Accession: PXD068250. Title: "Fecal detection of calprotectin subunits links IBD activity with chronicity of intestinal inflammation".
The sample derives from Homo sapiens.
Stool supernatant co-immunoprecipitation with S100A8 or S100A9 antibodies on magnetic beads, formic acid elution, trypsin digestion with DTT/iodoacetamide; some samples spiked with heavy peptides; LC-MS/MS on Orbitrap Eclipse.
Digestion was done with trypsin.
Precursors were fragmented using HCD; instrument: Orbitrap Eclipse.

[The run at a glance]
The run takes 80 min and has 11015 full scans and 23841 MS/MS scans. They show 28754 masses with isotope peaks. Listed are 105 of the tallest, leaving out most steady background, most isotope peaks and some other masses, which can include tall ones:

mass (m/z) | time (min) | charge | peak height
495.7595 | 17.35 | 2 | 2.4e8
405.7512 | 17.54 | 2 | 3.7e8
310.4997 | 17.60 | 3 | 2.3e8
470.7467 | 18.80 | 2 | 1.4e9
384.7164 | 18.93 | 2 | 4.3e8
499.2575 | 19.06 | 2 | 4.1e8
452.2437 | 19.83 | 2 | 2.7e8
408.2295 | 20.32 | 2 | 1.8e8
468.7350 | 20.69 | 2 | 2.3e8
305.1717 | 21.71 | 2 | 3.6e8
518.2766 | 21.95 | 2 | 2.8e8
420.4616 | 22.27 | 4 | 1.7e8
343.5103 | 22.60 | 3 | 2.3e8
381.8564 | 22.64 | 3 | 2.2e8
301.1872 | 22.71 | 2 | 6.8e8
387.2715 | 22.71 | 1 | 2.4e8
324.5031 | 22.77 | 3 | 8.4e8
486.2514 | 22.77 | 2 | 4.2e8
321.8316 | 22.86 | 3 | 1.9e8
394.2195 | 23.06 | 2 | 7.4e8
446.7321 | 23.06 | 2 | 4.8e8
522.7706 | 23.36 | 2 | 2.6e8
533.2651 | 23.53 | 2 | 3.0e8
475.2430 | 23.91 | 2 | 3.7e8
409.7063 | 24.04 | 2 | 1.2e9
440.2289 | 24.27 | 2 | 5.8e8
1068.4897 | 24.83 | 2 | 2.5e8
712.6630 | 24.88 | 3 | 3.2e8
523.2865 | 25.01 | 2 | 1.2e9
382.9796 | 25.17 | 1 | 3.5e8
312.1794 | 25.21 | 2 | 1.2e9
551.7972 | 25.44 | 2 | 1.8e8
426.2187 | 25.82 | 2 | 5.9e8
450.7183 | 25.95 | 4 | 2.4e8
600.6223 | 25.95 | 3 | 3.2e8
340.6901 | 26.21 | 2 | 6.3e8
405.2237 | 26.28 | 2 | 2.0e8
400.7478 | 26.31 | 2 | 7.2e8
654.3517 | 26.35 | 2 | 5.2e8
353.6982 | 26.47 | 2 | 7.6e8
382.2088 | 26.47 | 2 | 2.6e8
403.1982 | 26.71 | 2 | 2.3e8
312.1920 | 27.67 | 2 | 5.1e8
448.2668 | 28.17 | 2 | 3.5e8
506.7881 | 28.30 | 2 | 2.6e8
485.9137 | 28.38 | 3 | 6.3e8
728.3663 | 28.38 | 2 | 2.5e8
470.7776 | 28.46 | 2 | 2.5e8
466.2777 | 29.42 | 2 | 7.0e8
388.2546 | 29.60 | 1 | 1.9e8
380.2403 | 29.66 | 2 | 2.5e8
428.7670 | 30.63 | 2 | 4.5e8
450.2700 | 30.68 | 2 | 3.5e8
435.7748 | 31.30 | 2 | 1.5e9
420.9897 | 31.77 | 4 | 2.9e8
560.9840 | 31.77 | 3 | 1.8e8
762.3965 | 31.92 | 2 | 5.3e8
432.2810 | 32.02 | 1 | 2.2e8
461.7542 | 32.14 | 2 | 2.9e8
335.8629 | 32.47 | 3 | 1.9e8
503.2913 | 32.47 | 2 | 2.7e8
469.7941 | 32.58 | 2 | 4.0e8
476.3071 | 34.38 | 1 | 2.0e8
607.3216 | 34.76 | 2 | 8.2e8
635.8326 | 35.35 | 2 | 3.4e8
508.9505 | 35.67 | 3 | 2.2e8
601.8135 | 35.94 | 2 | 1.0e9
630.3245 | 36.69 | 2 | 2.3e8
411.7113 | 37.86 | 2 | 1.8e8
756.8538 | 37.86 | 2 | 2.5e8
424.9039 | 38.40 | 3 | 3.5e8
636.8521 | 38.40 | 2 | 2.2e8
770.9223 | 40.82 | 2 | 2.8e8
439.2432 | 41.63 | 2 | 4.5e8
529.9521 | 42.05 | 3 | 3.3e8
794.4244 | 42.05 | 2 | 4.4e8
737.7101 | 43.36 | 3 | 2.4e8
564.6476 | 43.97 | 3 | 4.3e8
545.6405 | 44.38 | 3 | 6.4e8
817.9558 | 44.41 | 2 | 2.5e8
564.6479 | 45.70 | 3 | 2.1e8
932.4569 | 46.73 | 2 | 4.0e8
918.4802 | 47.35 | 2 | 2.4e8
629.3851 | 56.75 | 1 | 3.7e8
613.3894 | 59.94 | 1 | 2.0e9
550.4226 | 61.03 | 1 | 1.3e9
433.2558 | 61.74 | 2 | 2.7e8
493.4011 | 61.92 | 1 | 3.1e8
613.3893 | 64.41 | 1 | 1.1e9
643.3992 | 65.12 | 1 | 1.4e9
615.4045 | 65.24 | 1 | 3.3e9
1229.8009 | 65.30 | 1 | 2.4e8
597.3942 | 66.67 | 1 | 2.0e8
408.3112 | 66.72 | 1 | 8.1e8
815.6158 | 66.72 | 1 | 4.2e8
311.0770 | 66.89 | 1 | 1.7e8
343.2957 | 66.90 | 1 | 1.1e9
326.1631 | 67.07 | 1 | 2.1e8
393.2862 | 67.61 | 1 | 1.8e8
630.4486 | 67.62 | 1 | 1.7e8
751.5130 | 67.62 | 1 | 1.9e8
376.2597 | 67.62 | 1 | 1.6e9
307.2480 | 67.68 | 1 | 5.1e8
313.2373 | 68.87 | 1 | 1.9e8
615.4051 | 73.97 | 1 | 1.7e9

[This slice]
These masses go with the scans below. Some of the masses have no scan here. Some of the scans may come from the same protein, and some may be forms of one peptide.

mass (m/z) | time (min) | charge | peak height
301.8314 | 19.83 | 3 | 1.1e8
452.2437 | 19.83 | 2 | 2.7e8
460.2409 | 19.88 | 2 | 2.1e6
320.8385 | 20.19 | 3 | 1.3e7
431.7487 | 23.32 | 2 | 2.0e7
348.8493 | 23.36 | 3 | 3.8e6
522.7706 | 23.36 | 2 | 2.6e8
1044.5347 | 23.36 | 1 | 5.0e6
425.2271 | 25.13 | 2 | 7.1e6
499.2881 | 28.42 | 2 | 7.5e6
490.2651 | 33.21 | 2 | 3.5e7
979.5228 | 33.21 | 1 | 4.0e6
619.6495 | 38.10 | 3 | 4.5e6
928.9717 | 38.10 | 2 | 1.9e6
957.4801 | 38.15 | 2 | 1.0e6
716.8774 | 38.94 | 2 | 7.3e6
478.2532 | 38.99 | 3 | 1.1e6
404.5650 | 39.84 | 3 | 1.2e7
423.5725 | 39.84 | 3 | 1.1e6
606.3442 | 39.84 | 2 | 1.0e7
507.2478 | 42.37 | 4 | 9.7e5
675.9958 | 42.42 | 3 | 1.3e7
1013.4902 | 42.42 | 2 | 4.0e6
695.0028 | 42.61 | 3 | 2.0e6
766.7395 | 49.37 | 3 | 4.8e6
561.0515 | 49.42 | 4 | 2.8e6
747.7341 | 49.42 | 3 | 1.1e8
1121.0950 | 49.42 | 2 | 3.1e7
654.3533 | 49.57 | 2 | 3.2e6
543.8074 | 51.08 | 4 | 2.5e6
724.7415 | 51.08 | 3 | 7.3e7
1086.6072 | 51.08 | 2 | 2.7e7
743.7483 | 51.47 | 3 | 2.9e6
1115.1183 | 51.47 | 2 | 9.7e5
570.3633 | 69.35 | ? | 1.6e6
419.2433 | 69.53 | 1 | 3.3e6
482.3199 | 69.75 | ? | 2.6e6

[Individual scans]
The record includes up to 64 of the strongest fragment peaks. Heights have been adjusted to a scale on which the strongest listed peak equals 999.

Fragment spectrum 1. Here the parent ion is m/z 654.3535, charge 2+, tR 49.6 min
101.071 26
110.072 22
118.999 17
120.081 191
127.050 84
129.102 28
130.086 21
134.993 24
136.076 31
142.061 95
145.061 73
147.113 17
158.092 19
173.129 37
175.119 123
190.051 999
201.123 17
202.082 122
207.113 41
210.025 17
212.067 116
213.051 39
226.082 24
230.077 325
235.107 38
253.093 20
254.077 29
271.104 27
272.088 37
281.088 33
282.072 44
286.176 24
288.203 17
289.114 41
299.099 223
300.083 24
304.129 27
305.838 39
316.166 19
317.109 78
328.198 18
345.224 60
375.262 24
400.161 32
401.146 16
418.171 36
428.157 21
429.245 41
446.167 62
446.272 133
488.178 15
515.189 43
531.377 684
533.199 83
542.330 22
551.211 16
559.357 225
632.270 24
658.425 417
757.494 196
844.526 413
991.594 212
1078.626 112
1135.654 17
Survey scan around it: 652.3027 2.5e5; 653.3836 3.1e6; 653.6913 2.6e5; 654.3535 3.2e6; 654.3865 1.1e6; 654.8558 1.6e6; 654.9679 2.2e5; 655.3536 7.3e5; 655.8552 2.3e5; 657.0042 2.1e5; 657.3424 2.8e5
Putative peptide: [Carbamidomethyl]-DGSFSVVITGLR (60%) or D[Carbamidomethyl]GSFSVVITGLR (25%)
Same sequence; the site is what is uncertain.
Marked peaks (top candidate): 175.12 [y1 +R], 288.20 [y2 +L], 345.22 [y3 +G], 446.27 [y4 +T], 559.36 [y5 +I], 658.43 [y6 +V], 757.49 [y7 +V], 844.53 [y8 +S], 991.59 [y9 +F], 1078.63 [y10 +S], 1135.65 [y11 +G], 230.08 [b2 +[Carbamidomethyl]-DG], 317.11 [b3 +S], 551.21 [b5 +FS], 158.09 [y1-NH3], 328.20 [y3-NH3], 429.25 [y4-NH3], 542.33 [y5-NH3], 212.07 [b2-H2O], 299.10 [b3-H2O], 446.17 [b4-H2O], 533.20 [b5-H2O], 632.27 [b6-H2O], 145.06 [a1], 202.08 [a2], 289.11 [a3], 207.11 [int. SF-CO], 235.11 [int. SF], 286.18 [int. SVV], 120.08 [imm(F)]

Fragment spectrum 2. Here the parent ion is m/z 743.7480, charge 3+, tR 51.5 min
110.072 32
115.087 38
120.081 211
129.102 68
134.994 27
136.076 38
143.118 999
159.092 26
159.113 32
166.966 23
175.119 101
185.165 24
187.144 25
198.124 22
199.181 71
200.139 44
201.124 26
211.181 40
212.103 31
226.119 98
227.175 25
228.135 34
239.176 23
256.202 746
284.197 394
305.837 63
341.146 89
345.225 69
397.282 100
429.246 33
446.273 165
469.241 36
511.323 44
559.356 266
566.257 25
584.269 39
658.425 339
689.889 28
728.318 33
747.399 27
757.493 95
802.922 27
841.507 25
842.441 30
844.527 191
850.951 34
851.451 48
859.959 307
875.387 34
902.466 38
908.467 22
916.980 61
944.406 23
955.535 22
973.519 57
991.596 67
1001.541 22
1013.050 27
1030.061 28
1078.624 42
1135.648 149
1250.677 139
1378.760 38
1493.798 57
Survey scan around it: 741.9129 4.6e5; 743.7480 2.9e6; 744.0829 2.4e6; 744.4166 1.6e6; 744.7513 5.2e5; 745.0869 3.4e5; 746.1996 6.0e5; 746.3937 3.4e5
Putative peptide: [Carbamidomethyl]-ILLNPQDKDGSFSVVITGLR (90%)
Marked peaks: 175.12 [y1 +R], 345.23 [y3 +GL], 446.27 [y4 +T], 559.36 [y5 +I], 658.43 [y6 +V], 757.49 [y7 +V], 844.53 [y8 +S], 991.60 [y9 +F], 1078.62 [y10 +S], 1135.65 [y11 +G], 1250.68 [y12 +D], 1378.76 [y13 +K], 689.89 [y13^2+], 1493.80 [y14 +D], 747.40 [y14^2+], 859.96 [y16^2+ +PQ], 916.98 [y17^2+ +N], 973.52 [y18^2+ +L], 1030.06 [y19^2+ +L], 284.20 [b2 +[Carbamidomethyl]-IL], 397.28 [b3 +L], 511.32 [b4 +N], 429.25 [y4-NH3], 802.92 [y15-NH3^2+], 850.95 [y16-H2O^2+], 908.47 [y17-NH3^2+], 143.12 [a1], 256.20 [a2], 198.12 [int. PQ-CO], 199.18 [int. LL-CO], 200.14 [int. LN-CO], 212.10 [int. NP], 226.12 [int. PQ], 227.18 [int. LL], 228.14 [int. LN], 341.15 [int. PQD], 469.24 [int. PQDK], 584.27 [int. PQDKD], 120.08 [imm(F)], 851.45 [y16-H2O^2+ 13C]

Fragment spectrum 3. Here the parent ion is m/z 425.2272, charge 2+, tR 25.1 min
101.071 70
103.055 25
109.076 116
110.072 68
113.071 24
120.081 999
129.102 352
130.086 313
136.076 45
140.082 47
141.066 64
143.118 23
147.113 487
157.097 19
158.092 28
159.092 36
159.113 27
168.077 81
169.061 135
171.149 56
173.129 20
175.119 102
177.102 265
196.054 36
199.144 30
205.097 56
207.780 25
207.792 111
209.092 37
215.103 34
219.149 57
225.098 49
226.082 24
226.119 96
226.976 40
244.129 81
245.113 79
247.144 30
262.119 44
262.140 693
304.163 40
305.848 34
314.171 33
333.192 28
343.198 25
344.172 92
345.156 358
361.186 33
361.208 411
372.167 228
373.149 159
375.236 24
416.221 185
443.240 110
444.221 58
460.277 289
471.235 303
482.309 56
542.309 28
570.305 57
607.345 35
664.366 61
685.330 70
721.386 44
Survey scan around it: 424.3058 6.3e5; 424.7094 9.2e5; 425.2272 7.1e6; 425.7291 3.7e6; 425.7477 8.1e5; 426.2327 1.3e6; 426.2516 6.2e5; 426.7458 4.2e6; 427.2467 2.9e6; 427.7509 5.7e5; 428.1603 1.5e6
Putative peptide: QGGFVVDK (99%)
Marked peaks: 147.11 [y1 +K], 262.14 [y2 +D], 361.21 [y3 +V], 460.28 [y4 +V], 607.35 [y5 +F], 664.37 [y6 +G], 721.39 [y7 +G], 129.10 [y1-H2O], 130.09 [y1-NH3], 244.13 [y2-H2O], 245.11 [y2-NH3], 343.20 [y3-H2O], 168.08 [b2-H2O], 169.06 [b2-NH3], 225.10 [b3-H2O], 226.08 [b3-NH3], 372.17 [b4-H2O], 373.15 [b4-NH3], 471.24 [b5-H2O], 570.31 [b6-H2O], 685.33 [b7-H2O], 101.07 [a1], 158.09 [a2], 416.22 [precursor-H2O^2+], 171.15 [int. VV-CO], 177.10 [int. GF-CO], 199.14 [int. VV], 205.10 [int. GF], 215.10 [int. VD], 219.15 [int. FV-CO], 247.14 [int. FV], 262.12 [int. GGF], 304.16 [int. GFV], 314.17 [int. VVD], 361.19 [int. GGFV], 120.08 [imm(F)]

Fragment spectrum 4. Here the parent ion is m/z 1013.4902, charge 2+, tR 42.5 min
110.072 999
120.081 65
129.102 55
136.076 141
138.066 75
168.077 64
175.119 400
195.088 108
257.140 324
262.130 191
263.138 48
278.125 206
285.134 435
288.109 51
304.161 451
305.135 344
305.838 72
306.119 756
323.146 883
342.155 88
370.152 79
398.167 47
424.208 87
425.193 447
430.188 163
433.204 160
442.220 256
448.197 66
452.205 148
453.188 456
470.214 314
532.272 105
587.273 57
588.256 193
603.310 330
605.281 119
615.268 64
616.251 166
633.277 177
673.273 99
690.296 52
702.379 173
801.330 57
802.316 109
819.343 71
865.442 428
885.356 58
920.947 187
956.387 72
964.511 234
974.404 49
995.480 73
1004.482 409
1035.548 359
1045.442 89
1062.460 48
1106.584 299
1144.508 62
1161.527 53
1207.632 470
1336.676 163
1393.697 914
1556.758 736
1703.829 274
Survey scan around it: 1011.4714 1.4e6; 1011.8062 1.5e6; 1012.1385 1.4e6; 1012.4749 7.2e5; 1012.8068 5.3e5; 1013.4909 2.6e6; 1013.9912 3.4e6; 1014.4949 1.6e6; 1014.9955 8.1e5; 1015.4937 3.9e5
Putative peptide: QGHFYGETAAVYVAVEER (99%)
Marked peaks: 175.12 [y1 +R], 304.16 [y2 +E], 433.20 [y3 +E], 532.27 [y4 +V], 603.31 [y5 +A], 702.38 [y6 +V], 865.44 [y7 +Y], 964.51 [y8 +V], 1035.55 [y9 +A], 1106.58 [y10 +A], 1207.63 [y11 +T], 1336.68 [y12 +E], 1393.70 [y13 +G], 1556.76 [y14 +Y], 1703.83 [y15 +F], 920.95 [y16^2+ +H], 323.15 [b3 +QGH], 470.21 [b4 +F], 633.28 [b5 +Y], 690.30 [b6 +G], 819.34 [b7 +E], 1062.46 [b10 +TAA], 1161.53 [b11 +V], 168.08 [b2-H2O], 305.14 [b3-H2O], 306.12 [b3-NH3], 452.21 [b4-H2O], 453.19 [b4-NH3], 615.27 [b5-H2O], 616.25 [b5-NH3], 673.27 [b6-NH3], 801.33 [b7-H2O], 802.32 [b7-NH3], 974.40 [b9-NH3], 1045.44 [b10-NH3], 1144.51 [b11-NH3], 442.22 [a4], 605.28 [a5], 1004.48 [precursor-H2O^2+], 195.09 [int. GH], 257.14 [int. HF-CO], 263.14 [int. VY], 285.13 [int. HF], 342.16 [int. GHF], 448.20 [int. HFY], 110.07 [imm(H)], 120.08 [imm(F)], 136.08 [imm(Y)]

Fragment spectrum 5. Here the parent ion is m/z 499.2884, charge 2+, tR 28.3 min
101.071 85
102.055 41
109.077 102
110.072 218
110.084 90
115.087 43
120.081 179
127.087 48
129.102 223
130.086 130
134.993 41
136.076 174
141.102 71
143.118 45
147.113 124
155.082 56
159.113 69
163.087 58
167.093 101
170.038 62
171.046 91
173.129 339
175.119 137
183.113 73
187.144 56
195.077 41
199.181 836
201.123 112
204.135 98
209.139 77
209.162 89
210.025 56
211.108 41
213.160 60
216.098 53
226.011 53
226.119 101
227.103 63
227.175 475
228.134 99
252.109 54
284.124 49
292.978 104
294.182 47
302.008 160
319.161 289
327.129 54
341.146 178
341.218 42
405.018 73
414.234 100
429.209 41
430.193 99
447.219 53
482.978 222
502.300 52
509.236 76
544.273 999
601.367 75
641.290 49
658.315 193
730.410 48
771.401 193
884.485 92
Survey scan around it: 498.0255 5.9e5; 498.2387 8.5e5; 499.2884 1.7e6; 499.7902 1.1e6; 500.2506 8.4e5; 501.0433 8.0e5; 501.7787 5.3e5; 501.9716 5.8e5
Putative peptide: ILLNPQD[Carbamidomethyl]K (75%)
Marked peaks: 147.11 [y1 +K], 319.16 [y2 +D[Carbamidomethyl]], 447.22 [y3 +Q], 544.27 [y4 +P], 658.32 [y5 +N], 771.40 [y6 +L], 884.49 [y7 +L], 227.18 [b2 +IL], 129.10 [y1-H2O], 130.09 [y1-NH3], 429.21 [y3-H2O], 430.19 [y3-NH3], 641.29 [y5-NH3], 209.16 [b2-H2O], 199.18 [a2], 226.12 [int. PQ], 228.13 [int. LN], 341.22 [int. LLN], 101.07 [imm(Q)]

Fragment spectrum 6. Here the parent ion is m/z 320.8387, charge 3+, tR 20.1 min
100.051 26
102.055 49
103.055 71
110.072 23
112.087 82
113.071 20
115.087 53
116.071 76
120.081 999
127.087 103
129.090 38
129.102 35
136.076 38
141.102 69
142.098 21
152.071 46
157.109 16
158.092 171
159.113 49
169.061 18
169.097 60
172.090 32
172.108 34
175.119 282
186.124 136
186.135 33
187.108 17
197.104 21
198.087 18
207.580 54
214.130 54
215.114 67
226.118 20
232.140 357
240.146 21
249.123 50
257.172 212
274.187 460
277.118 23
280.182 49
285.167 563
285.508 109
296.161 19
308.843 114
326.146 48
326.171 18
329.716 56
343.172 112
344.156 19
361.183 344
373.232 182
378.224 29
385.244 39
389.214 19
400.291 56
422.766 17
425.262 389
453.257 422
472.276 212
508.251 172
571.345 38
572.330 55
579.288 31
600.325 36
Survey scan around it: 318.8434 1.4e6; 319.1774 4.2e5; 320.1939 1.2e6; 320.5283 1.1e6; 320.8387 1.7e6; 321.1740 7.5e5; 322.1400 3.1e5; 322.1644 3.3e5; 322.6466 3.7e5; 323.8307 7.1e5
Putative peptide: [Carbamidomethyl]-RAPAFEGR (75%)
Marked peaks: 175.12 [y1 +R], 232.14 [y2 +G], 361.18 [y3 +E], 508.25 [y4 +F], 579.29 [y5 +A], 226.12 [y6^3+ +P], 214.13 [b1 +[Carbamidomethyl]-R], 285.17 [b2 +A], 453.26 [b4 +PA], 600.33 [b5 +F], 157.11 [y1-H2O], 158.09 [y1-NH3], 215.11 [y2-NH3], 343.17 [y3-H2O], 344.16 [y3-NH3], 172.09 [y3-H2O^2+], 186.14 [a1], 257.17 [a2], 425.26 [a4], 572.33 [a5], 141.10 [int. AP-CO], 169.10 [int. AP], 249.12 [int. FE-CO], 277.12 [int. FE], 102.06 [imm(E)], 112.09 [imm(R-NH3)], 120.08 [imm(F)]

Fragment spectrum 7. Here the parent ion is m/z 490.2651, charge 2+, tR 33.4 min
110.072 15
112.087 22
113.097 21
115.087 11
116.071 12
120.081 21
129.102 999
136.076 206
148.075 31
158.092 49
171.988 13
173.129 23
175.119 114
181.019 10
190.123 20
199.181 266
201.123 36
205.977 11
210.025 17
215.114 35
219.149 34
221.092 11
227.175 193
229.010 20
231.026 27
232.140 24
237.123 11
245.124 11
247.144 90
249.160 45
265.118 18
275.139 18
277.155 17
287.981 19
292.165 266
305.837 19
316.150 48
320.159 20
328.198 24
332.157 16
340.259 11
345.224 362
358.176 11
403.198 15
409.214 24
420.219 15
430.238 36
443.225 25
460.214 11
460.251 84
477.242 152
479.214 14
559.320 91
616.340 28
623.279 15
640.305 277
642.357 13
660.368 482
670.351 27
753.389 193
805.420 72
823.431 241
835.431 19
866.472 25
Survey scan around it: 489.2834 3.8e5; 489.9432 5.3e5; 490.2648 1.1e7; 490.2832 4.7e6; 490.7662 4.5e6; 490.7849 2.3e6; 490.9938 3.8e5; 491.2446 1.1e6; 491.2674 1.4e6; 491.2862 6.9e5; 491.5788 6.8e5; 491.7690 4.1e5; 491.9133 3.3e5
Putative peptide: [Carbamidomethyl]-VYTVDLGR (90%)
Marked peaks: 175.12 [y1 +R], 232.14 [y2 +G], 345.22 [y3 +L], 460.25 [y4 +D], 559.32 [y5 +V], 660.37 [y6 +T], 823.43 [y7 +Y], 320.16 [b2 +[Carbamidomethyl]-VY], 158.09 [y1-NH3], 215.11 [y2-NH3], 328.20 [y3-NH3], 443.23 [y4-NH3], 642.36 [y6-H2O], 403.20 [b3-H2O], 129.10 [a1], 292.17 [a2], 173.13 [int. TV-CO], 201.12 [int. TV], 237.12 [int. YT-CO], 265.12 [int. YT], 316.15 [int. TVD], 479.21 [int. YTVD], 112.09 [imm(R-NH3)], 136.08 [imm(Y)]

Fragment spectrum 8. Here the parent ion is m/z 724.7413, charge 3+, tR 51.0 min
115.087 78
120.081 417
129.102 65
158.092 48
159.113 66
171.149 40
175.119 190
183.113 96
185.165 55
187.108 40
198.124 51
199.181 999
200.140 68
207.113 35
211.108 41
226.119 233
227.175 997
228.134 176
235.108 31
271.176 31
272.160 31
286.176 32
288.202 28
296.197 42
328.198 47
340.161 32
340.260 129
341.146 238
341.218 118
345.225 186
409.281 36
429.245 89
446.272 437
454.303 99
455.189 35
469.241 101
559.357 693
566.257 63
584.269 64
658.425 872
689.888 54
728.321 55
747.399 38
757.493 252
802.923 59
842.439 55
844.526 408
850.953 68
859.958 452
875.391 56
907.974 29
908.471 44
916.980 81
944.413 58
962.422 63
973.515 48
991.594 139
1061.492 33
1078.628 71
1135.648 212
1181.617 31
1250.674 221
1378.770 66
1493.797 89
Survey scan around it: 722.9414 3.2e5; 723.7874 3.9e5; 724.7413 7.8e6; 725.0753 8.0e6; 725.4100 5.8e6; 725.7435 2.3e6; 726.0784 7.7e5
Compared with scan 2, this peptide measures about 57.02 Da lighter. Shared peaks include that scan's y12, y13, y13^2+, y14, y14^2+, y16^2+, y17^2+ and y18^2+. Moved by the same mass: that scan's b2 to 227.18, b3 to 340.26, b4 to 454.30.
Putative peptide: ILLNPQDKDGSFSVVITGLR (99%)
Marked peaks: 175.12 [y1 +R], 288.20 [y2 +L], 345.23 [y3 +G], 446.27 [y4 +T], 559.36 [y5 +I], 658.43 [y6 +V], 757.49 [y7 +V], 844.53 [y8 +S], 991.59 [y9 +F], 1078.63 [y10 +S], 1135.65 [y11 +G], 1250.67 [y12 +D], 1378.77 [y13 +K], 689.89 [y13^2+], 1493.80 [y14 +D], 747.40 [y14^2+], 859.96 [y16^2+ +PQ], 916.98 [y17^2+ +N], 973.52 [y18^2+ +L], 227.18 [b2 +IL], 340.26 [b3 +L], 454.30 [b4 +N], 1181.62 [b11], 158.09 [y1-NH3], 271.18 [y2-NH3], 328.20 [y3-NH3], 429.25 [y4-NH3], 802.92 [y15-NH3^2+], 850.95 [y16-H2O^2+], 907.97 [y17-H2O^2+], 908.47 [y17-NH3^2+], 199.18 [a2], 159.11 [int. SV-CO], 187.11 [int. SV], 198.12 [int. PQ-CO], 200.14 [int. LN-CO], 207.11 [int. SF-CO], 226.12 [int. PQ], 228.13 [int. LN], 235.11 [int. SF], 272.16 [int. ITG], 286.18 [int. SVV], 340.16 [int. NPQ], 341.15 [int. PQD], 341.22 [int. LLN], 455.19 [int. NPQD], 469.24 [int. PQDK], 584.27 [int. PQDKD], 120.08 [imm(F)]

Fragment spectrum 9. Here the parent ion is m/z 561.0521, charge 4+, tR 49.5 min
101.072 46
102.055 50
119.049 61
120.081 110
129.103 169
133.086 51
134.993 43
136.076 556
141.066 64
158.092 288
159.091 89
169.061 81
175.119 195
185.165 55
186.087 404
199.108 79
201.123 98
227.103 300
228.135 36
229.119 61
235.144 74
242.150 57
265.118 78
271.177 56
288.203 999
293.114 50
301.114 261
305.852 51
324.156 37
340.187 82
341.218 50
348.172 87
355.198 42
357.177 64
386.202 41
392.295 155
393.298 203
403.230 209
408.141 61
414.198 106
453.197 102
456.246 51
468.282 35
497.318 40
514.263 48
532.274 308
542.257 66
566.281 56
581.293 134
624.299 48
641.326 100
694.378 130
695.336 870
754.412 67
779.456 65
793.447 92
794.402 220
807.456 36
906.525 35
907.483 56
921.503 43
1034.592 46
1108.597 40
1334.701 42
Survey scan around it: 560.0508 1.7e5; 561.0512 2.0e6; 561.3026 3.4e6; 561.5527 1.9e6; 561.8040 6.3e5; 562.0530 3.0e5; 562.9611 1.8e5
Putative peptide: NADLQVLKPEPELVYEDLR (99%)
Marked peaks: 175.12 [y1 +R], 288.20 [y2 +L], 403.23 [y3 +D], 532.27 [y4 +E], 695.34 [y5 +Y], 348.17 [y5^2+], 794.40 [y6 +V], 907.48 [y7 +L], 186.09 [b2 +NA], 301.11 [b3 +D], 414.20 [b4 +L], 542.26 [b5 +Q], 641.33 [b6 +V], 754.41 [b7 +L], 1108.60 [b10 +KPE], 1334.70 [b12 +PE], 271.18 [y2-NH3], 386.20 [y3-NH3], 514.26 [y4-H2O], 169.06 [b2-NH3], 624.30 [b6-NH3], 158.09 [a2], 199.11 [int. PE-CO], 201.12 [int. DL-CO], 227.10 [int. PE], 228.14 [int. QV], 229.12 [int. DL], 242.15 [int. LQ], 265.12 [int. YE-CO], 293.11 [int. YE], 324.16 [int. PEP], 340.19 [int. PEL], 341.22 [int. LQV], 355.20 [int. KPE], 357.18 [int. DLQ], 408.14 [int. YED], 453.20 [int. PEPE], 456.25 [int. DLQV], 468.28 [int. LKPE], 566.28 [int. PEPEL], 101.07 [imm(Q)], 102.06 [imm(E)], 136.08 [imm(Y)]

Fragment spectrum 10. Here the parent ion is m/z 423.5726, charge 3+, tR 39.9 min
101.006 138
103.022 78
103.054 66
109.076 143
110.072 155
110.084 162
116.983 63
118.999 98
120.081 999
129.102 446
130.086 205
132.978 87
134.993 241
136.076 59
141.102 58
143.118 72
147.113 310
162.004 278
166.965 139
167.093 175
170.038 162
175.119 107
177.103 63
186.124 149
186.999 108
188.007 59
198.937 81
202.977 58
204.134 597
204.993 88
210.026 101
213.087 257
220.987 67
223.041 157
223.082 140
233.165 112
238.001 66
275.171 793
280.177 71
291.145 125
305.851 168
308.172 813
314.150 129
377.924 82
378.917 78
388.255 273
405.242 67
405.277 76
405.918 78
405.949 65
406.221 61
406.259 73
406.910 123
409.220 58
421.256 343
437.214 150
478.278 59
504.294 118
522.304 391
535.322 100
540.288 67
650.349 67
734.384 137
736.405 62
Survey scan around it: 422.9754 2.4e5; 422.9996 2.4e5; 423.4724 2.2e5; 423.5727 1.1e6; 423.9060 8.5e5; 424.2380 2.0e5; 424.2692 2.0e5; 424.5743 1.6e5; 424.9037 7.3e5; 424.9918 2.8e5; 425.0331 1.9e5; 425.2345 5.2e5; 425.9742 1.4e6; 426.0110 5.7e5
Putative peptide: [Carbamidomethyl]-IHLTPDFIAGK (40%) or IH[Carbamidomethyl]LTPDFIAGK (30%)
Same sequence; the site is what is uncertain.
Marked peaks (top candidate): 147.11 [y1 +K], 204.13 [y2 +G], 275.17 [y3 +A], 388.26 [y4 +I], 535.32 [y5 +F], 650.35 [y6 +D], 308.17 [b2 +[Carbamidomethyl]-IH], 421.26 [b3 +L], 522.30 [b4 +T], 734.38 [b6 +PD], 129.10 [y1-H2O], 130.09 [y1-NH3], 186.12 [y2-H2O], 504.29 [b4-H2O], 143.12 [a1], 280.18 [a2], 213.09 [int. PD], 110.07 [imm(H)], 120.08 [imm(F)]

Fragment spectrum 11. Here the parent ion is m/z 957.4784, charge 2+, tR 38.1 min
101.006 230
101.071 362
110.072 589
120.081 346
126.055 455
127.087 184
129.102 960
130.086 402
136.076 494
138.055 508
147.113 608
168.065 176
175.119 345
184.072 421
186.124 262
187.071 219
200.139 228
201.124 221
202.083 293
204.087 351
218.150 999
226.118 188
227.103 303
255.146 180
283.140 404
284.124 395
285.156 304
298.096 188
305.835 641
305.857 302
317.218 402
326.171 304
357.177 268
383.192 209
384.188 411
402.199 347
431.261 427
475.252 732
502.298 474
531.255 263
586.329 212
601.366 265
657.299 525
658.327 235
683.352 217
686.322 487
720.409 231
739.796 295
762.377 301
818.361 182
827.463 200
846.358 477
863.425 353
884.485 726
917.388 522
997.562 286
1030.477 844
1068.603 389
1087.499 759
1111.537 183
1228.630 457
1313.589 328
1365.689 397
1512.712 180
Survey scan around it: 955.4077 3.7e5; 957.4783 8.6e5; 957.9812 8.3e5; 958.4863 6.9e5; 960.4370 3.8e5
Putative peptide: [Carbamidomethyl]-GSVTFHC[Carbamidomethyl]ALGPEVANVAK (70%)
Marked peaks: 147.11 [y1 +K], 218.15 [y2 +A], 317.22 [y3 +V], 431.26 [y4 +N], 502.30 [y5 +A], 601.37 [y6 +V], 827.46 [y8 +PE], 884.49 [y9 +G], 997.56 [y10 +L], 1068.60 [y11 +A], 1228.63 [y12 +C[Carbamidomethyl]], 1365.69 [y13 +H], 683.35 [y13^2+], 202.08 [b2 +[Carbamidomethyl]-GS], 402.20 [b4 +VT], 686.32 [b6 +FH], 846.36 [b7 +C[Carbamidomethyl]], 917.39 [b8 +A], 1030.48 [b9 +L], 1087.50 [b10 +G], 1313.59 [b12 +PE], 657.30 [b12^2+], 129.10 [y1-H2O], 130.09 [y1-NH3], 200.14 [y2-H2O], 201.12 [y2-NH3], 184.07 [b2-H2O], 283.14 [b3-H2O], 384.19 [b4-H2O], 531.26 [b5-H2O], 658.33 [a6], 818.36 [a7], 227.10 [int. PE], 284.12 [int. GPE], 285.16 [int. VAN], 298.10 [int. HC[Carbamidomethyl]], 326.17 [int. PEV], 383.19 [int. GPEV], 110.07 [imm(H)], 120.08 [imm(F)]

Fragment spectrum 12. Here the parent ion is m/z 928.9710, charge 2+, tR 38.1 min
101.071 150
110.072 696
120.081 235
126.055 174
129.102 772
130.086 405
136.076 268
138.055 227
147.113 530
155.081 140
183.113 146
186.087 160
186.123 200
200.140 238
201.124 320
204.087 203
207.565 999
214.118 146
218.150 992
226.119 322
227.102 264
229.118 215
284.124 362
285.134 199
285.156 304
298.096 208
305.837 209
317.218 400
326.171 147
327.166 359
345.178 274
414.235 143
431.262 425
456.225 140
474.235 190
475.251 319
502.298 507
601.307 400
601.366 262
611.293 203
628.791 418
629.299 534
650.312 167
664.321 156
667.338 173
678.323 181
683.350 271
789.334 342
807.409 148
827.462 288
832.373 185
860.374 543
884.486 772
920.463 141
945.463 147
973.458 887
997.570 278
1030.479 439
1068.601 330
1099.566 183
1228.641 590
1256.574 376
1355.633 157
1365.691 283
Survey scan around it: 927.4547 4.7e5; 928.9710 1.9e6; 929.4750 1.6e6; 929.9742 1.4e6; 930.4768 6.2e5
Putative peptide: GSVTFHC[Carbamidomethyl]ALGPEVANVAK (99%)
Marked peaks: 147.11 [y1 +K], 218.15 [y2 +A], 317.22 [y3 +V], 431.26 [y4 +N], 502.30 [y5 +A], 601.37 [y6 +V], 827.46 [y8 +PE], 884.49 [y9 +G], 997.57 [y10 +L], 1068.60 [y11 +A], 1228.64 [y12 +C[Carbamidomethyl]], 1365.69 [y13 +H], 683.35 [y13^2+], 807.41 [y15^2+ +TF], 345.18 [b4], 629.30 [b6 +FH], 789.33 [b7 +C[Carbamidomethyl]], 860.37 [b8 +A], 973.46 [b9 +L], 1030.48 [b10 +G], 1256.57 [b12 +PE], 628.79 [b12^2+], 1355.63 [b13 +V], 678.32 [b13^2+], 129.10 [y1-H2O], 130.09 [y1-NH3], 200.14 [y2-H2O], 201.12 [y2-NH3], 414.24 [y4-NH3], 226.12 [b3-H2O], 327.17 [b4-H2O], 474.24 [b5-H2O], 611.29 [b6-H2O], 601.31 [a6], 832.37 [a8], 945.46 [a9], 920.46 [precursor-NH3^2+], 155.08 [int. GP], 186.09 [int. AN], 186.12 [int. NV-CO], 214.12 [int. NV], 227.10 [int. PE], 229.12 [int. EV], 284.12 [int. GPE], 285.13 [int. FH], 285.16 [int. VAN], 298.10 [int. HC[Carbamidomethyl]], 326.17 [int. PEV], 110.07 [imm(H)], 120.08 [imm(F)]

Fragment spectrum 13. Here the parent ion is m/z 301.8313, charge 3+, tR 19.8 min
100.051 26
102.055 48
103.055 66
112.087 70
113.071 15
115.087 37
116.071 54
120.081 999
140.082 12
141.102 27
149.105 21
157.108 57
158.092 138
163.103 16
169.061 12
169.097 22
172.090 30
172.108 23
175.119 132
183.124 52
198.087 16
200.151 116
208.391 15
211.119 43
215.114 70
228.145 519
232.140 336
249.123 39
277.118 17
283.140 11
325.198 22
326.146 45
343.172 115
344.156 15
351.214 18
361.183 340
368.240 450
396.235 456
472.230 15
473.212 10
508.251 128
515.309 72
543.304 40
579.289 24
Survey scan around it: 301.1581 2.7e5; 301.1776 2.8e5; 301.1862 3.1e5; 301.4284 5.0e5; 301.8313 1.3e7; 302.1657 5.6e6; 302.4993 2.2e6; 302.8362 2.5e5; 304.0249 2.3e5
Putative peptide: RAPAFEGR (99%)
Marked peaks: 175.12 [y1 +R], 232.14 [y2 +G], 361.18 [y3 +E], 508.25 [y4 +F], 579.29 [y5 +A], 228.15 [b2 +RA], 325.20 [b3 +P], 163.10 [b3^2+], 396.24 [b4 +A], 543.30 [b5 +F], 157.11 [y1-H2O], 158.09 [y1-NH3], 215.11 [y2-NH3], 343.17 [y3-H2O], 344.16 [y3-NH3], 172.09 [y3-H2O^2+], 211.12 [b2-NH3], 200.15 [a2], 368.24 [a4], 515.31 [a5], 141.10 [int. AP-CO], 169.10 [int. AP], 249.12 [int. FE-CO], 277.12 [int. FE], 102.06 [imm(E)], 112.09 [imm(R-NH3)], 120.08 [imm(F)]

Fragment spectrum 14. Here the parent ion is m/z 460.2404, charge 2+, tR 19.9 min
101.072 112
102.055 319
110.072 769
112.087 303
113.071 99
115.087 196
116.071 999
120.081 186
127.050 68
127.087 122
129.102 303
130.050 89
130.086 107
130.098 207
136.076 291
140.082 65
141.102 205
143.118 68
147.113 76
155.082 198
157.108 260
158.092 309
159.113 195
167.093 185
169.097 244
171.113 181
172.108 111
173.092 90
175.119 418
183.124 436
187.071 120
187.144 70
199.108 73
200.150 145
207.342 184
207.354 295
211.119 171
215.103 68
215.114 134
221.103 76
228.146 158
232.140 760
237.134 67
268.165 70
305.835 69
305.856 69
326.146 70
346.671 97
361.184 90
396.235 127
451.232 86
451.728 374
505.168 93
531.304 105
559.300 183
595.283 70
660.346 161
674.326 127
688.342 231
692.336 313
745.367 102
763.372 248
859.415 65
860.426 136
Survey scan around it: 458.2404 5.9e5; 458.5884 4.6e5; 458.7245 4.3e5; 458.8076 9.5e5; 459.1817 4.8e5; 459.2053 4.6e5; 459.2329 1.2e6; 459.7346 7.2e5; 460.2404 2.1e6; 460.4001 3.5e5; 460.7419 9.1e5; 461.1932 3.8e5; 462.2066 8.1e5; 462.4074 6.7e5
Putative peptide: no peptide assigned

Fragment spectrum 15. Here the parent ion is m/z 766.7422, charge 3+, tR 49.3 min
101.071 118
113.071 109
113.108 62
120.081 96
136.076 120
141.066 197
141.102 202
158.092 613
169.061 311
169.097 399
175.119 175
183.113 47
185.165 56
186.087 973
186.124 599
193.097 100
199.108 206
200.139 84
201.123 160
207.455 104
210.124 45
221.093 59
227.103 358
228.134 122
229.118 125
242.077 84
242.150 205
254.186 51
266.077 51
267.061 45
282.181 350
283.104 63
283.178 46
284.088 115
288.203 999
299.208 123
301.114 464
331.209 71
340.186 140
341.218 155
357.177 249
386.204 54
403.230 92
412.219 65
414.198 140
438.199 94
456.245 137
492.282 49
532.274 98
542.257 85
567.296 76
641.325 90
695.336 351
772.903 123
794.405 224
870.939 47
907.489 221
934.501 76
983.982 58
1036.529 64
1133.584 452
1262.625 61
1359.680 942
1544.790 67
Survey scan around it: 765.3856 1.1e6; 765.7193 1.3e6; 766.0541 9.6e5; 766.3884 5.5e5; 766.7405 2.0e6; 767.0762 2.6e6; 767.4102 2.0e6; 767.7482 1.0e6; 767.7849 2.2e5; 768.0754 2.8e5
Relative to scan 9, the neutral mass is about 57.03 Da heavier. Recurring here: scan 9's b6, y1, y2, y3, y4, y5, y6 and y7.
Putative peptide: NADLQVLK[Carbamidomethyl]PEPELVYEDLR (90%)
Marked peaks: 175.12 [y1 +R], 288.20 [y2 +L], 403.23 [y3 +D], 532.27 [y4 +E], 695.34 [y5 +Y], 794.41 [y6 +V], 907.49 [y7 +L], 1036.53 [y8 +E], 1133.58 [y9 +P], 567.30 [y9^2+], 1262.63 [y10 +E], 1359.68 [y11 +P], 1544.79 [y12 +K[Carbamidomethyl]], 772.90 [y12^2+], 186.09 [b2 +NA], 301.11 [b3 +D], 414.20 [b4 +L], 542.26 [b5 +Q], 641.33 [b6 +V], 386.20 [y3-NH3], 934.50 [y15-NH3^2+], 169.06 [b2-NH3], 283.10 [b3-H2O], 284.09 [b3-NH3], 158.09 [a2], 199.11 [int. PE-CO], 200.14 [int. QV-CO], 201.12 [int. DL-CO], 227.10 [int. PE], 228.13 [int. QV], 229.12 [int. DL], 242.15 [int. LQ], 283.18 [int. K[Carbamidomethyl]P], 299.21 [int. LK[Carbamidomethyl]], 340.19 [int. PEL], 341.22 [int. LQV], 357.18 [int. DLQ], 412.22 [int. K[Carbamidomethyl]PE], 456.25 [int. DLQV], 101.07 [imm(Q)], 136.08 [imm(Y)]

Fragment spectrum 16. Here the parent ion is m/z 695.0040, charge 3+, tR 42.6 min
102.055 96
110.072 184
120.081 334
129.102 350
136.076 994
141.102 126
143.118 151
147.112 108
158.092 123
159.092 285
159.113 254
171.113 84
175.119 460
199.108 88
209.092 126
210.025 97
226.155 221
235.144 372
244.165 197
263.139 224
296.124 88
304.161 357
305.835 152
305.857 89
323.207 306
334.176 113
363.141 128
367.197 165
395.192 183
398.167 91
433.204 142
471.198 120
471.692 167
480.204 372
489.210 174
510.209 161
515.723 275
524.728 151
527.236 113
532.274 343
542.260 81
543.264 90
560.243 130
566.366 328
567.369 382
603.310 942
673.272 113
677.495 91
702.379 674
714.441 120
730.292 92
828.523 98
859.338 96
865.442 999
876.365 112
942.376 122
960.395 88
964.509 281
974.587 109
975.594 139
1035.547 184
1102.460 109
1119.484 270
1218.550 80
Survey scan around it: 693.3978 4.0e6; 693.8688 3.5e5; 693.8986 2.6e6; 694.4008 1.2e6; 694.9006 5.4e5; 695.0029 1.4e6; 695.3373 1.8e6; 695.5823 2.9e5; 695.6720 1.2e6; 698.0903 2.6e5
Relative to scan 4, this peptide measures about 57.02 Da heavier. Recurring here: scan 4's y2, y3, y4, y5, y6, y7, y8 and y9. Shifted by that mass: scan 4's b4 to 527.24, b7 to 876.37, b10 to 1119.48, b11 to 1218.55.
Putative peptide: QGH[Carbamidomethyl]FYGETAAVYVAVEER (65%)
Marked peaks: 175.12 [y1 +R], 304.16 [y2 +E], 433.20 [y3 +E], 532.27 [y4 +V], 603.31 [y5 +A], 702.38 [y6 +V], 865.44 [y7 +Y], 964.51 [y8 +V], 1035.55 [y9 +A], 527.24 [b4], 876.37 [b7 +YGE], 489.21 [b8^2+ +T], 524.73 [b9^2+ +A], 1119.48 [b10 +A], 560.24 [b10^2+], 1218.55 [b11 +V], 363.14 [b3-NH3], 510.21 [b4-NH3], 673.27 [b5-NH3], 730.29 [b6-NH3], 859.34 [b7-NH3], 480.20 [b8-H2O^2+], 515.72 [b9-H2O^2+], 1102.46 [b10-NH3], 158.09 [a2], 143.12 [int. AV-CO], 171.11 [int. AV], 235.14 [int. VY-CO], 263.14 [int. VY], 334.18 [int. AVY], 102.06 [imm(E)], 110.07 [imm(H)], 120.08 [imm(F)], 136.08 [imm(Y)]

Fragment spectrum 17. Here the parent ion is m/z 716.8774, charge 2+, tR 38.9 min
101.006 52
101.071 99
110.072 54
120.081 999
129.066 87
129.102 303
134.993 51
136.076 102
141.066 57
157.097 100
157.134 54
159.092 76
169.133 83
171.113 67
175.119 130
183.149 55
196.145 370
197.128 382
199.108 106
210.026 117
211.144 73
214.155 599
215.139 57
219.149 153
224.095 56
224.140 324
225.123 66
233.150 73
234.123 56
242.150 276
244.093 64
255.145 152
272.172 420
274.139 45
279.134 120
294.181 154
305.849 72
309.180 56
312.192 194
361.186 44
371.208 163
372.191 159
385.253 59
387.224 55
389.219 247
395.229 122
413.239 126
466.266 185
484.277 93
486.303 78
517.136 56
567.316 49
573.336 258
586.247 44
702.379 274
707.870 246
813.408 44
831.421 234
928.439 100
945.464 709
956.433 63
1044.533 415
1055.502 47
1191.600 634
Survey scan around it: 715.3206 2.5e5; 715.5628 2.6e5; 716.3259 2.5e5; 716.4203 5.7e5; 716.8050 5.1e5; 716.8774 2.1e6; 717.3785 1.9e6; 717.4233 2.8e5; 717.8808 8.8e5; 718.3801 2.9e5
Putative peptide: QLFVNEESTIPR (99%)
Marked peaks: 175.12 [y1 +R], 272.17 [y2 +P], 385.25 [y3 +I], 486.30 [y4 +T], 573.34 [y5 +S], 702.38 [y6 +E], 831.42 [y7 +E], 945.46 [y8 +N], 1044.53 [y9 +V], 1191.60 [y10 +F], 242.15 [b2 +QL], 389.22 [b3 +F], 255.15 [y2-NH3], 813.41 [y7-H2O], 928.44 [y8-NH3], 224.14 [b2-H2O], 225.12 [b2-NH3], 371.21 [b3-H2O], 372.19 [b3-NH3], 101.07 [a1], 214.16 [a2], 707.87 [precursor-H2O^2+], 183.15 [int. IP-CO], 197.13 [int. TI-H2O], 211.14 [int. IP], 215.14 [int. TI], 244.09 [int. NE], 294.18 [int. TIP-H2O], 312.19 [int. TIP], 361.19 [int. FVN], 120.08 [imm(F)]

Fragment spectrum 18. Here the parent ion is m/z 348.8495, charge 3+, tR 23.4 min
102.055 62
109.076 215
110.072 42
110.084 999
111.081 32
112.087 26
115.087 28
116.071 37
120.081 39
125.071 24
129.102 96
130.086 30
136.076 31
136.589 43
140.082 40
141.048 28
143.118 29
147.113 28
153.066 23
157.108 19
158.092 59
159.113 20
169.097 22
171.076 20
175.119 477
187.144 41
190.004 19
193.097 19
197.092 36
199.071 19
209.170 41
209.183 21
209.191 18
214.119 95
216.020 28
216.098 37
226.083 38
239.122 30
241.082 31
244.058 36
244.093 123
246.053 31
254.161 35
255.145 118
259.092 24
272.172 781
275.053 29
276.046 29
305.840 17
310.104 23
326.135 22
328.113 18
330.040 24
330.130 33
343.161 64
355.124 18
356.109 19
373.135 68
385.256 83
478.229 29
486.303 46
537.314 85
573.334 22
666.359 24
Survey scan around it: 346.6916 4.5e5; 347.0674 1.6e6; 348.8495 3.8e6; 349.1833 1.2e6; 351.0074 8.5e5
Against scan 17, this peptide measures about 388.21 Da lighter. Recurring here: that scan's y1, y2, y3, y4 and y5.
Putative peptide: VNEESTIPR (99%)
Marked peaks: 175.12 [y1 +R], 272.17 [y2 +P], 136.59 [y2^2+], 385.26 [y3 +I], 486.30 [y4 +T], 573.33 [y5 +S], 214.12 [b2 +VN], 343.16 [b3 +E], 157.11 [y1-H2O], 158.09 [y1-NH3], 254.16 [y2-H2O], 255.15 [y2-NH3], 197.09 [b2-NH3], 326.14 [b3-NH3], 355.12 [int. NEE-H2O], 373.14 [int. NEE], 102.06 [imm(E)], 112.09 [imm(R-NH3)]

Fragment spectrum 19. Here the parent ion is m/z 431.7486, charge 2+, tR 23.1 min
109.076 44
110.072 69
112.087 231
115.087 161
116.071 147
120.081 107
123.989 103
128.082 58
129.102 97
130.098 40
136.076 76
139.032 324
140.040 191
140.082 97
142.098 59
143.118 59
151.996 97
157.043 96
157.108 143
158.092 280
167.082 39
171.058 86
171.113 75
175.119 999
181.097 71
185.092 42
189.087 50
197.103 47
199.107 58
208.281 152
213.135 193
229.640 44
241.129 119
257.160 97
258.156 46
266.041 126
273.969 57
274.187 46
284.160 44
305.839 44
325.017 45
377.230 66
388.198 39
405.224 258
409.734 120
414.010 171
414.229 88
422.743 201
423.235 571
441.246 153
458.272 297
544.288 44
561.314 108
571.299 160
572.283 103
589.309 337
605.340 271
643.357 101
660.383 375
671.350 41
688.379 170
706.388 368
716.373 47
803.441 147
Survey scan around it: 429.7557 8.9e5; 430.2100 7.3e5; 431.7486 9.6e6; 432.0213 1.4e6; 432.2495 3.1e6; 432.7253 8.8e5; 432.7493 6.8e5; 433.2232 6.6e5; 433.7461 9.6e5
Putative peptide: RTFPSVR (98%)
Marked peaks: 175.12 [y1 +R], 274.19 [y2 +V], 458.27 [y4 +PS], 229.64 [y4^2+], 605.34 [y5 +F], 706.39 [y6 +T], 258.16 [b2 +RT], 405.22 [b3 +F], 589.31 [b5 +PS], 688.38 [b6 +V], 157.11 [y1-H2O], 158.09 [y1-NH3], 257.16 [y2-NH3], 441.25 [y4-NH3], 241.13 [b2-NH3], 388.20 [b3-NH3], 571.30 [b5-H2O], 572.28 [b5-NH3], 671.35 [b6-NH3], 377.23 [a3], 561.31 [a5], 660.38 [a6], 422.74 [precursor-H2O^2+], 423.24 [precursor-NH3^2+], 167.08 [int. PS-H2O], 185.09 [int. PS], 284.16 [int. PSV], 112.09 [imm(R-NH3)], 120.08 [imm(F)]

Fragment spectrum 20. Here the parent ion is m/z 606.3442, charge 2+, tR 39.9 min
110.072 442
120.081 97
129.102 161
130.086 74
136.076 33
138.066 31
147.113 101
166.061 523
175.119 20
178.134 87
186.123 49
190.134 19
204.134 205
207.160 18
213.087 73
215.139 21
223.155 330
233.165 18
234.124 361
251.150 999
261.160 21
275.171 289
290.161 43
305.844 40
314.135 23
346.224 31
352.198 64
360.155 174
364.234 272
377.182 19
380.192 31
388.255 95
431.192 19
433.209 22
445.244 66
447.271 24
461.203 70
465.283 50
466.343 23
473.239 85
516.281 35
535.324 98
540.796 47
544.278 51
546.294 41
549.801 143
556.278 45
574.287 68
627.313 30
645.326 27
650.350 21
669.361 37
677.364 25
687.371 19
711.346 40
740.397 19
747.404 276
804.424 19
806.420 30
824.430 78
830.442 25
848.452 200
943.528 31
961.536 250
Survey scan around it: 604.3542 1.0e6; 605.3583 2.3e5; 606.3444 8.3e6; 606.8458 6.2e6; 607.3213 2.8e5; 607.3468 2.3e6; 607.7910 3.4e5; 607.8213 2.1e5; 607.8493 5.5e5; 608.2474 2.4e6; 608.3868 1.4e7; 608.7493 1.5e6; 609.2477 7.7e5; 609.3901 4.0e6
Putative peptide: IHLTPDFIAGK (99%)
Marked peaks: 147.11 [y1 +K], 204.13 [y2 +G], 275.17 [y3 +A], 388.26 [y4 +I], 535.32 [y5 +F], 650.35 [y6 +D], 747.40 [y7 +P], 848.45 [y8 +T], 961.54 [y9 +L], 549.80 [y10^2+ +H], 251.15 [b2 +IH], 364.23 [b3 +L], 465.28 [b4 +T], 677.36 [b6 +PD], 824.43 [b7 +F], 129.10 [y1-H2O], 130.09 [y1-NH3], 186.12 [y2-H2O], 830.44 [y8-H2O], 943.53 [y9-H2O], 540.80 [y10-H2O^2+], 346.22 [b3-H2O], 447.27 [b4-H2O], 806.42 [b7-H2O], 223.16 [a2], 213.09 [int. PD], 215.14 [int. LT], 233.17 [int. FI-CO], 261.16 [int. FI], 314.14 [int. TPD], 352.20 [int. HLT], 360.16 [int. PDF], 461.20 [int. TPDF], 473.24 [int. PDFI], 544.28 [int. PDFIA], 110.07 [imm(H)], 120.08 [imm(F)]

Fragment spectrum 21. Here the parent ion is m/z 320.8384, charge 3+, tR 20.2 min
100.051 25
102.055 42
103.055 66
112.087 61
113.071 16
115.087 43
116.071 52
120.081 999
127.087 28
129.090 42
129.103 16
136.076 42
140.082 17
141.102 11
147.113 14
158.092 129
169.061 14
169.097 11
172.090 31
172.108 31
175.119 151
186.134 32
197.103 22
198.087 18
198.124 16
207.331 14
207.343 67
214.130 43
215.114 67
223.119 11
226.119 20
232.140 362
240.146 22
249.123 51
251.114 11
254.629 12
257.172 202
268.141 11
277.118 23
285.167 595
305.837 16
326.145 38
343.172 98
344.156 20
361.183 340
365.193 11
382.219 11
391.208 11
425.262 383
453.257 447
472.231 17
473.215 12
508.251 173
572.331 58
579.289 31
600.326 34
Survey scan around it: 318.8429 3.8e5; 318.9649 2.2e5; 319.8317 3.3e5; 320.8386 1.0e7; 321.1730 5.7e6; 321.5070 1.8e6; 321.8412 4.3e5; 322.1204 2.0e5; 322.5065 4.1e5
Relative to scan 13, the neutral mass is about 57.02 Da heavier. Shared peaks include that scan's y1, y2, y3, y4 and y5. Shifted by that mass: scan 13's b2 to 285.17, b3 to 382.22, b4 to 453.26, b5 to 600.33.
Putative peptide: [Carbamidomethyl]-RAPAFEGR (80%)
Marked peaks: 175.12 [y1 +R], 232.14 [y2 +G], 361.18 [y3 +E], 508.25 [y4 +F], 254.63 [y4^2+], 579.29 [y5 +A], 226.12 [y6^3+ +P], 214.13 [b1 +[Carbamidomethyl]-R], 285.17 [b2 +A], 382.22 [b3 +P], 453.26 [b4 +A], 600.33 [b5 +F], 158.09 [y1-NH3], 215.11 [y2-NH3], 343.17 [y3-H2O], 344.16 [y3-NH3], 172.09 [y3-H2O^2+], 268.14 [b2-NH3], 186.13 [a1], 257.17 [a2], 425.26 [a4], 572.33 [a5], 141.10 [int. AP-CO], 169.10 [int. AP], 249.12 [int. FE-CO], 277.12 [int. FE], 102.06 [imm(E)], 112.09 [imm(R-NH3)], 120.08 [imm(F)]

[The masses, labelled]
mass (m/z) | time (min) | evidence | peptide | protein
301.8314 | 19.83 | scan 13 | RAPAFEGR | PIGR
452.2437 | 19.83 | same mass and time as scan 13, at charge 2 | RAPAFEGR | PIGR
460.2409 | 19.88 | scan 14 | unlabelled | -
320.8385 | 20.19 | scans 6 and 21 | [Carbamidomethyl]-RAPAFEGR (uncertain) | PIGR, if the peptide is right
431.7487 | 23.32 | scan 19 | RTFPSVR | -
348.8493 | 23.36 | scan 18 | VNEESTIPR | PIGR
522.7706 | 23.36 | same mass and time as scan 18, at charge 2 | VNEESTIPR | PIGR
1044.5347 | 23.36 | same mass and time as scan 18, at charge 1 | VNEESTIPR | PIGR
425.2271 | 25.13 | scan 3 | QGGFVVDK | CLCA1
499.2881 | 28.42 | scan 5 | ILLNPQD[Carbamidomethyl]K (uncertain) | PIGR, if the peptide is right
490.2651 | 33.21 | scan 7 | [Carbamidomethyl]-VYTVDLGR | PIGR
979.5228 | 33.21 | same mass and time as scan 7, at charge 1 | [Carbamidomethyl]-VYTVDLGR | PIGR
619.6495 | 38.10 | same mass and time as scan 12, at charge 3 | GSVTFHC[Carbamidomethyl]ALGPEVANVAK | PIGR
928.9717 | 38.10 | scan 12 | GSVTFHC[Carbamidomethyl]ALGPEVANVAK | PIGR
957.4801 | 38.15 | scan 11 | [Carbamidomethyl]-GSVTFHC[Carbamidomethyl]ALGPEVANVAK (uncertain) | PIGR, if the peptide is right
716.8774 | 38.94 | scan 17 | QLFVNEESTIPR | PIGR
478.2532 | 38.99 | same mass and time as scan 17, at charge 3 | QLFVNEESTIPR | PIGR
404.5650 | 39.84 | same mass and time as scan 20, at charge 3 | IHLTPDFIAGK | CLCA1
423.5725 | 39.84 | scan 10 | [Carbamidomethyl]-IHLTPDFIAGK (only a guess) | CLCA1, if the peptide is right
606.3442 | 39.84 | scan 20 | IHLTPDFIAGK | CLCA1
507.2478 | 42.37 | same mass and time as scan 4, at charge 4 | QGHFYGETAAVYVAVEER | PIGR
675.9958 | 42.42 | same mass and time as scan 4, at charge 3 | QGHFYGETAAVYVAVEER | PIGR
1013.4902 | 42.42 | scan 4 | QGHFYGETAAVYVAVEER | PIGR
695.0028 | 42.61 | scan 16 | QGH[Carbamidomethyl]FYGETAAVYVAVEER (uncertain) | PIGR, if the peptide is right
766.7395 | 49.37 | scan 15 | NADLQVLK[Carbamidomethyl]PEPELVYEDLR | PIGR
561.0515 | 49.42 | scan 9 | NADLQVLKPEPELVYEDLR | PIGR
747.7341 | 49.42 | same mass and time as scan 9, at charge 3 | NADLQVLKPEPELVYEDLR | PIGR
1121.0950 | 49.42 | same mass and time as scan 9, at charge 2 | NADLQVLKPEPELVYEDLR | PIGR
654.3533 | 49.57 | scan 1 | [Carbamidomethyl]-DGSFSVVITGLR (site uncertain) | PIGR
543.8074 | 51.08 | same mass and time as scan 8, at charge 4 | ILLNPQDKDGSFSVVITGLR | PIGR
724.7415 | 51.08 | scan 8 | ILLNPQDKDGSFSVVITGLR | PIGR
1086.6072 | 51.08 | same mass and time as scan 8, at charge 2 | ILLNPQDKDGSFSVVITGLR | PIGR
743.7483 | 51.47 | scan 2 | [Carbamidomethyl]-ILLNPQDKDGSFSVVITGLR | PIGR
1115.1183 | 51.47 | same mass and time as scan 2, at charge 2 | [Carbamidomethyl]-ILLNPQDKDGSFSVVITGLR | PIGR
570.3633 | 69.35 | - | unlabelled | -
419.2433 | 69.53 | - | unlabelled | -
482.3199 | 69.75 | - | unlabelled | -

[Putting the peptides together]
- Scans 1, 2, 4, 7, 8, 9, 12, 13, 15, 17 and 18: 9 peptides of Polymeric immunoglobulin receptor (PIGR, P01833). These scans cover residues 139-146, 232-268, 289-316, 343-354 and 548-565 of its 764 residues. Scans 5, 6, 11, 16 and 21 may belong here too.
- Scans 3 and 20: 2 peptides of Calcium-activated chloride channel regulator 1 (CLCA1, A8K7I4). These scans cover residues 132-142 and 539-546 of its 914 residues. Scan 10 may belong here too.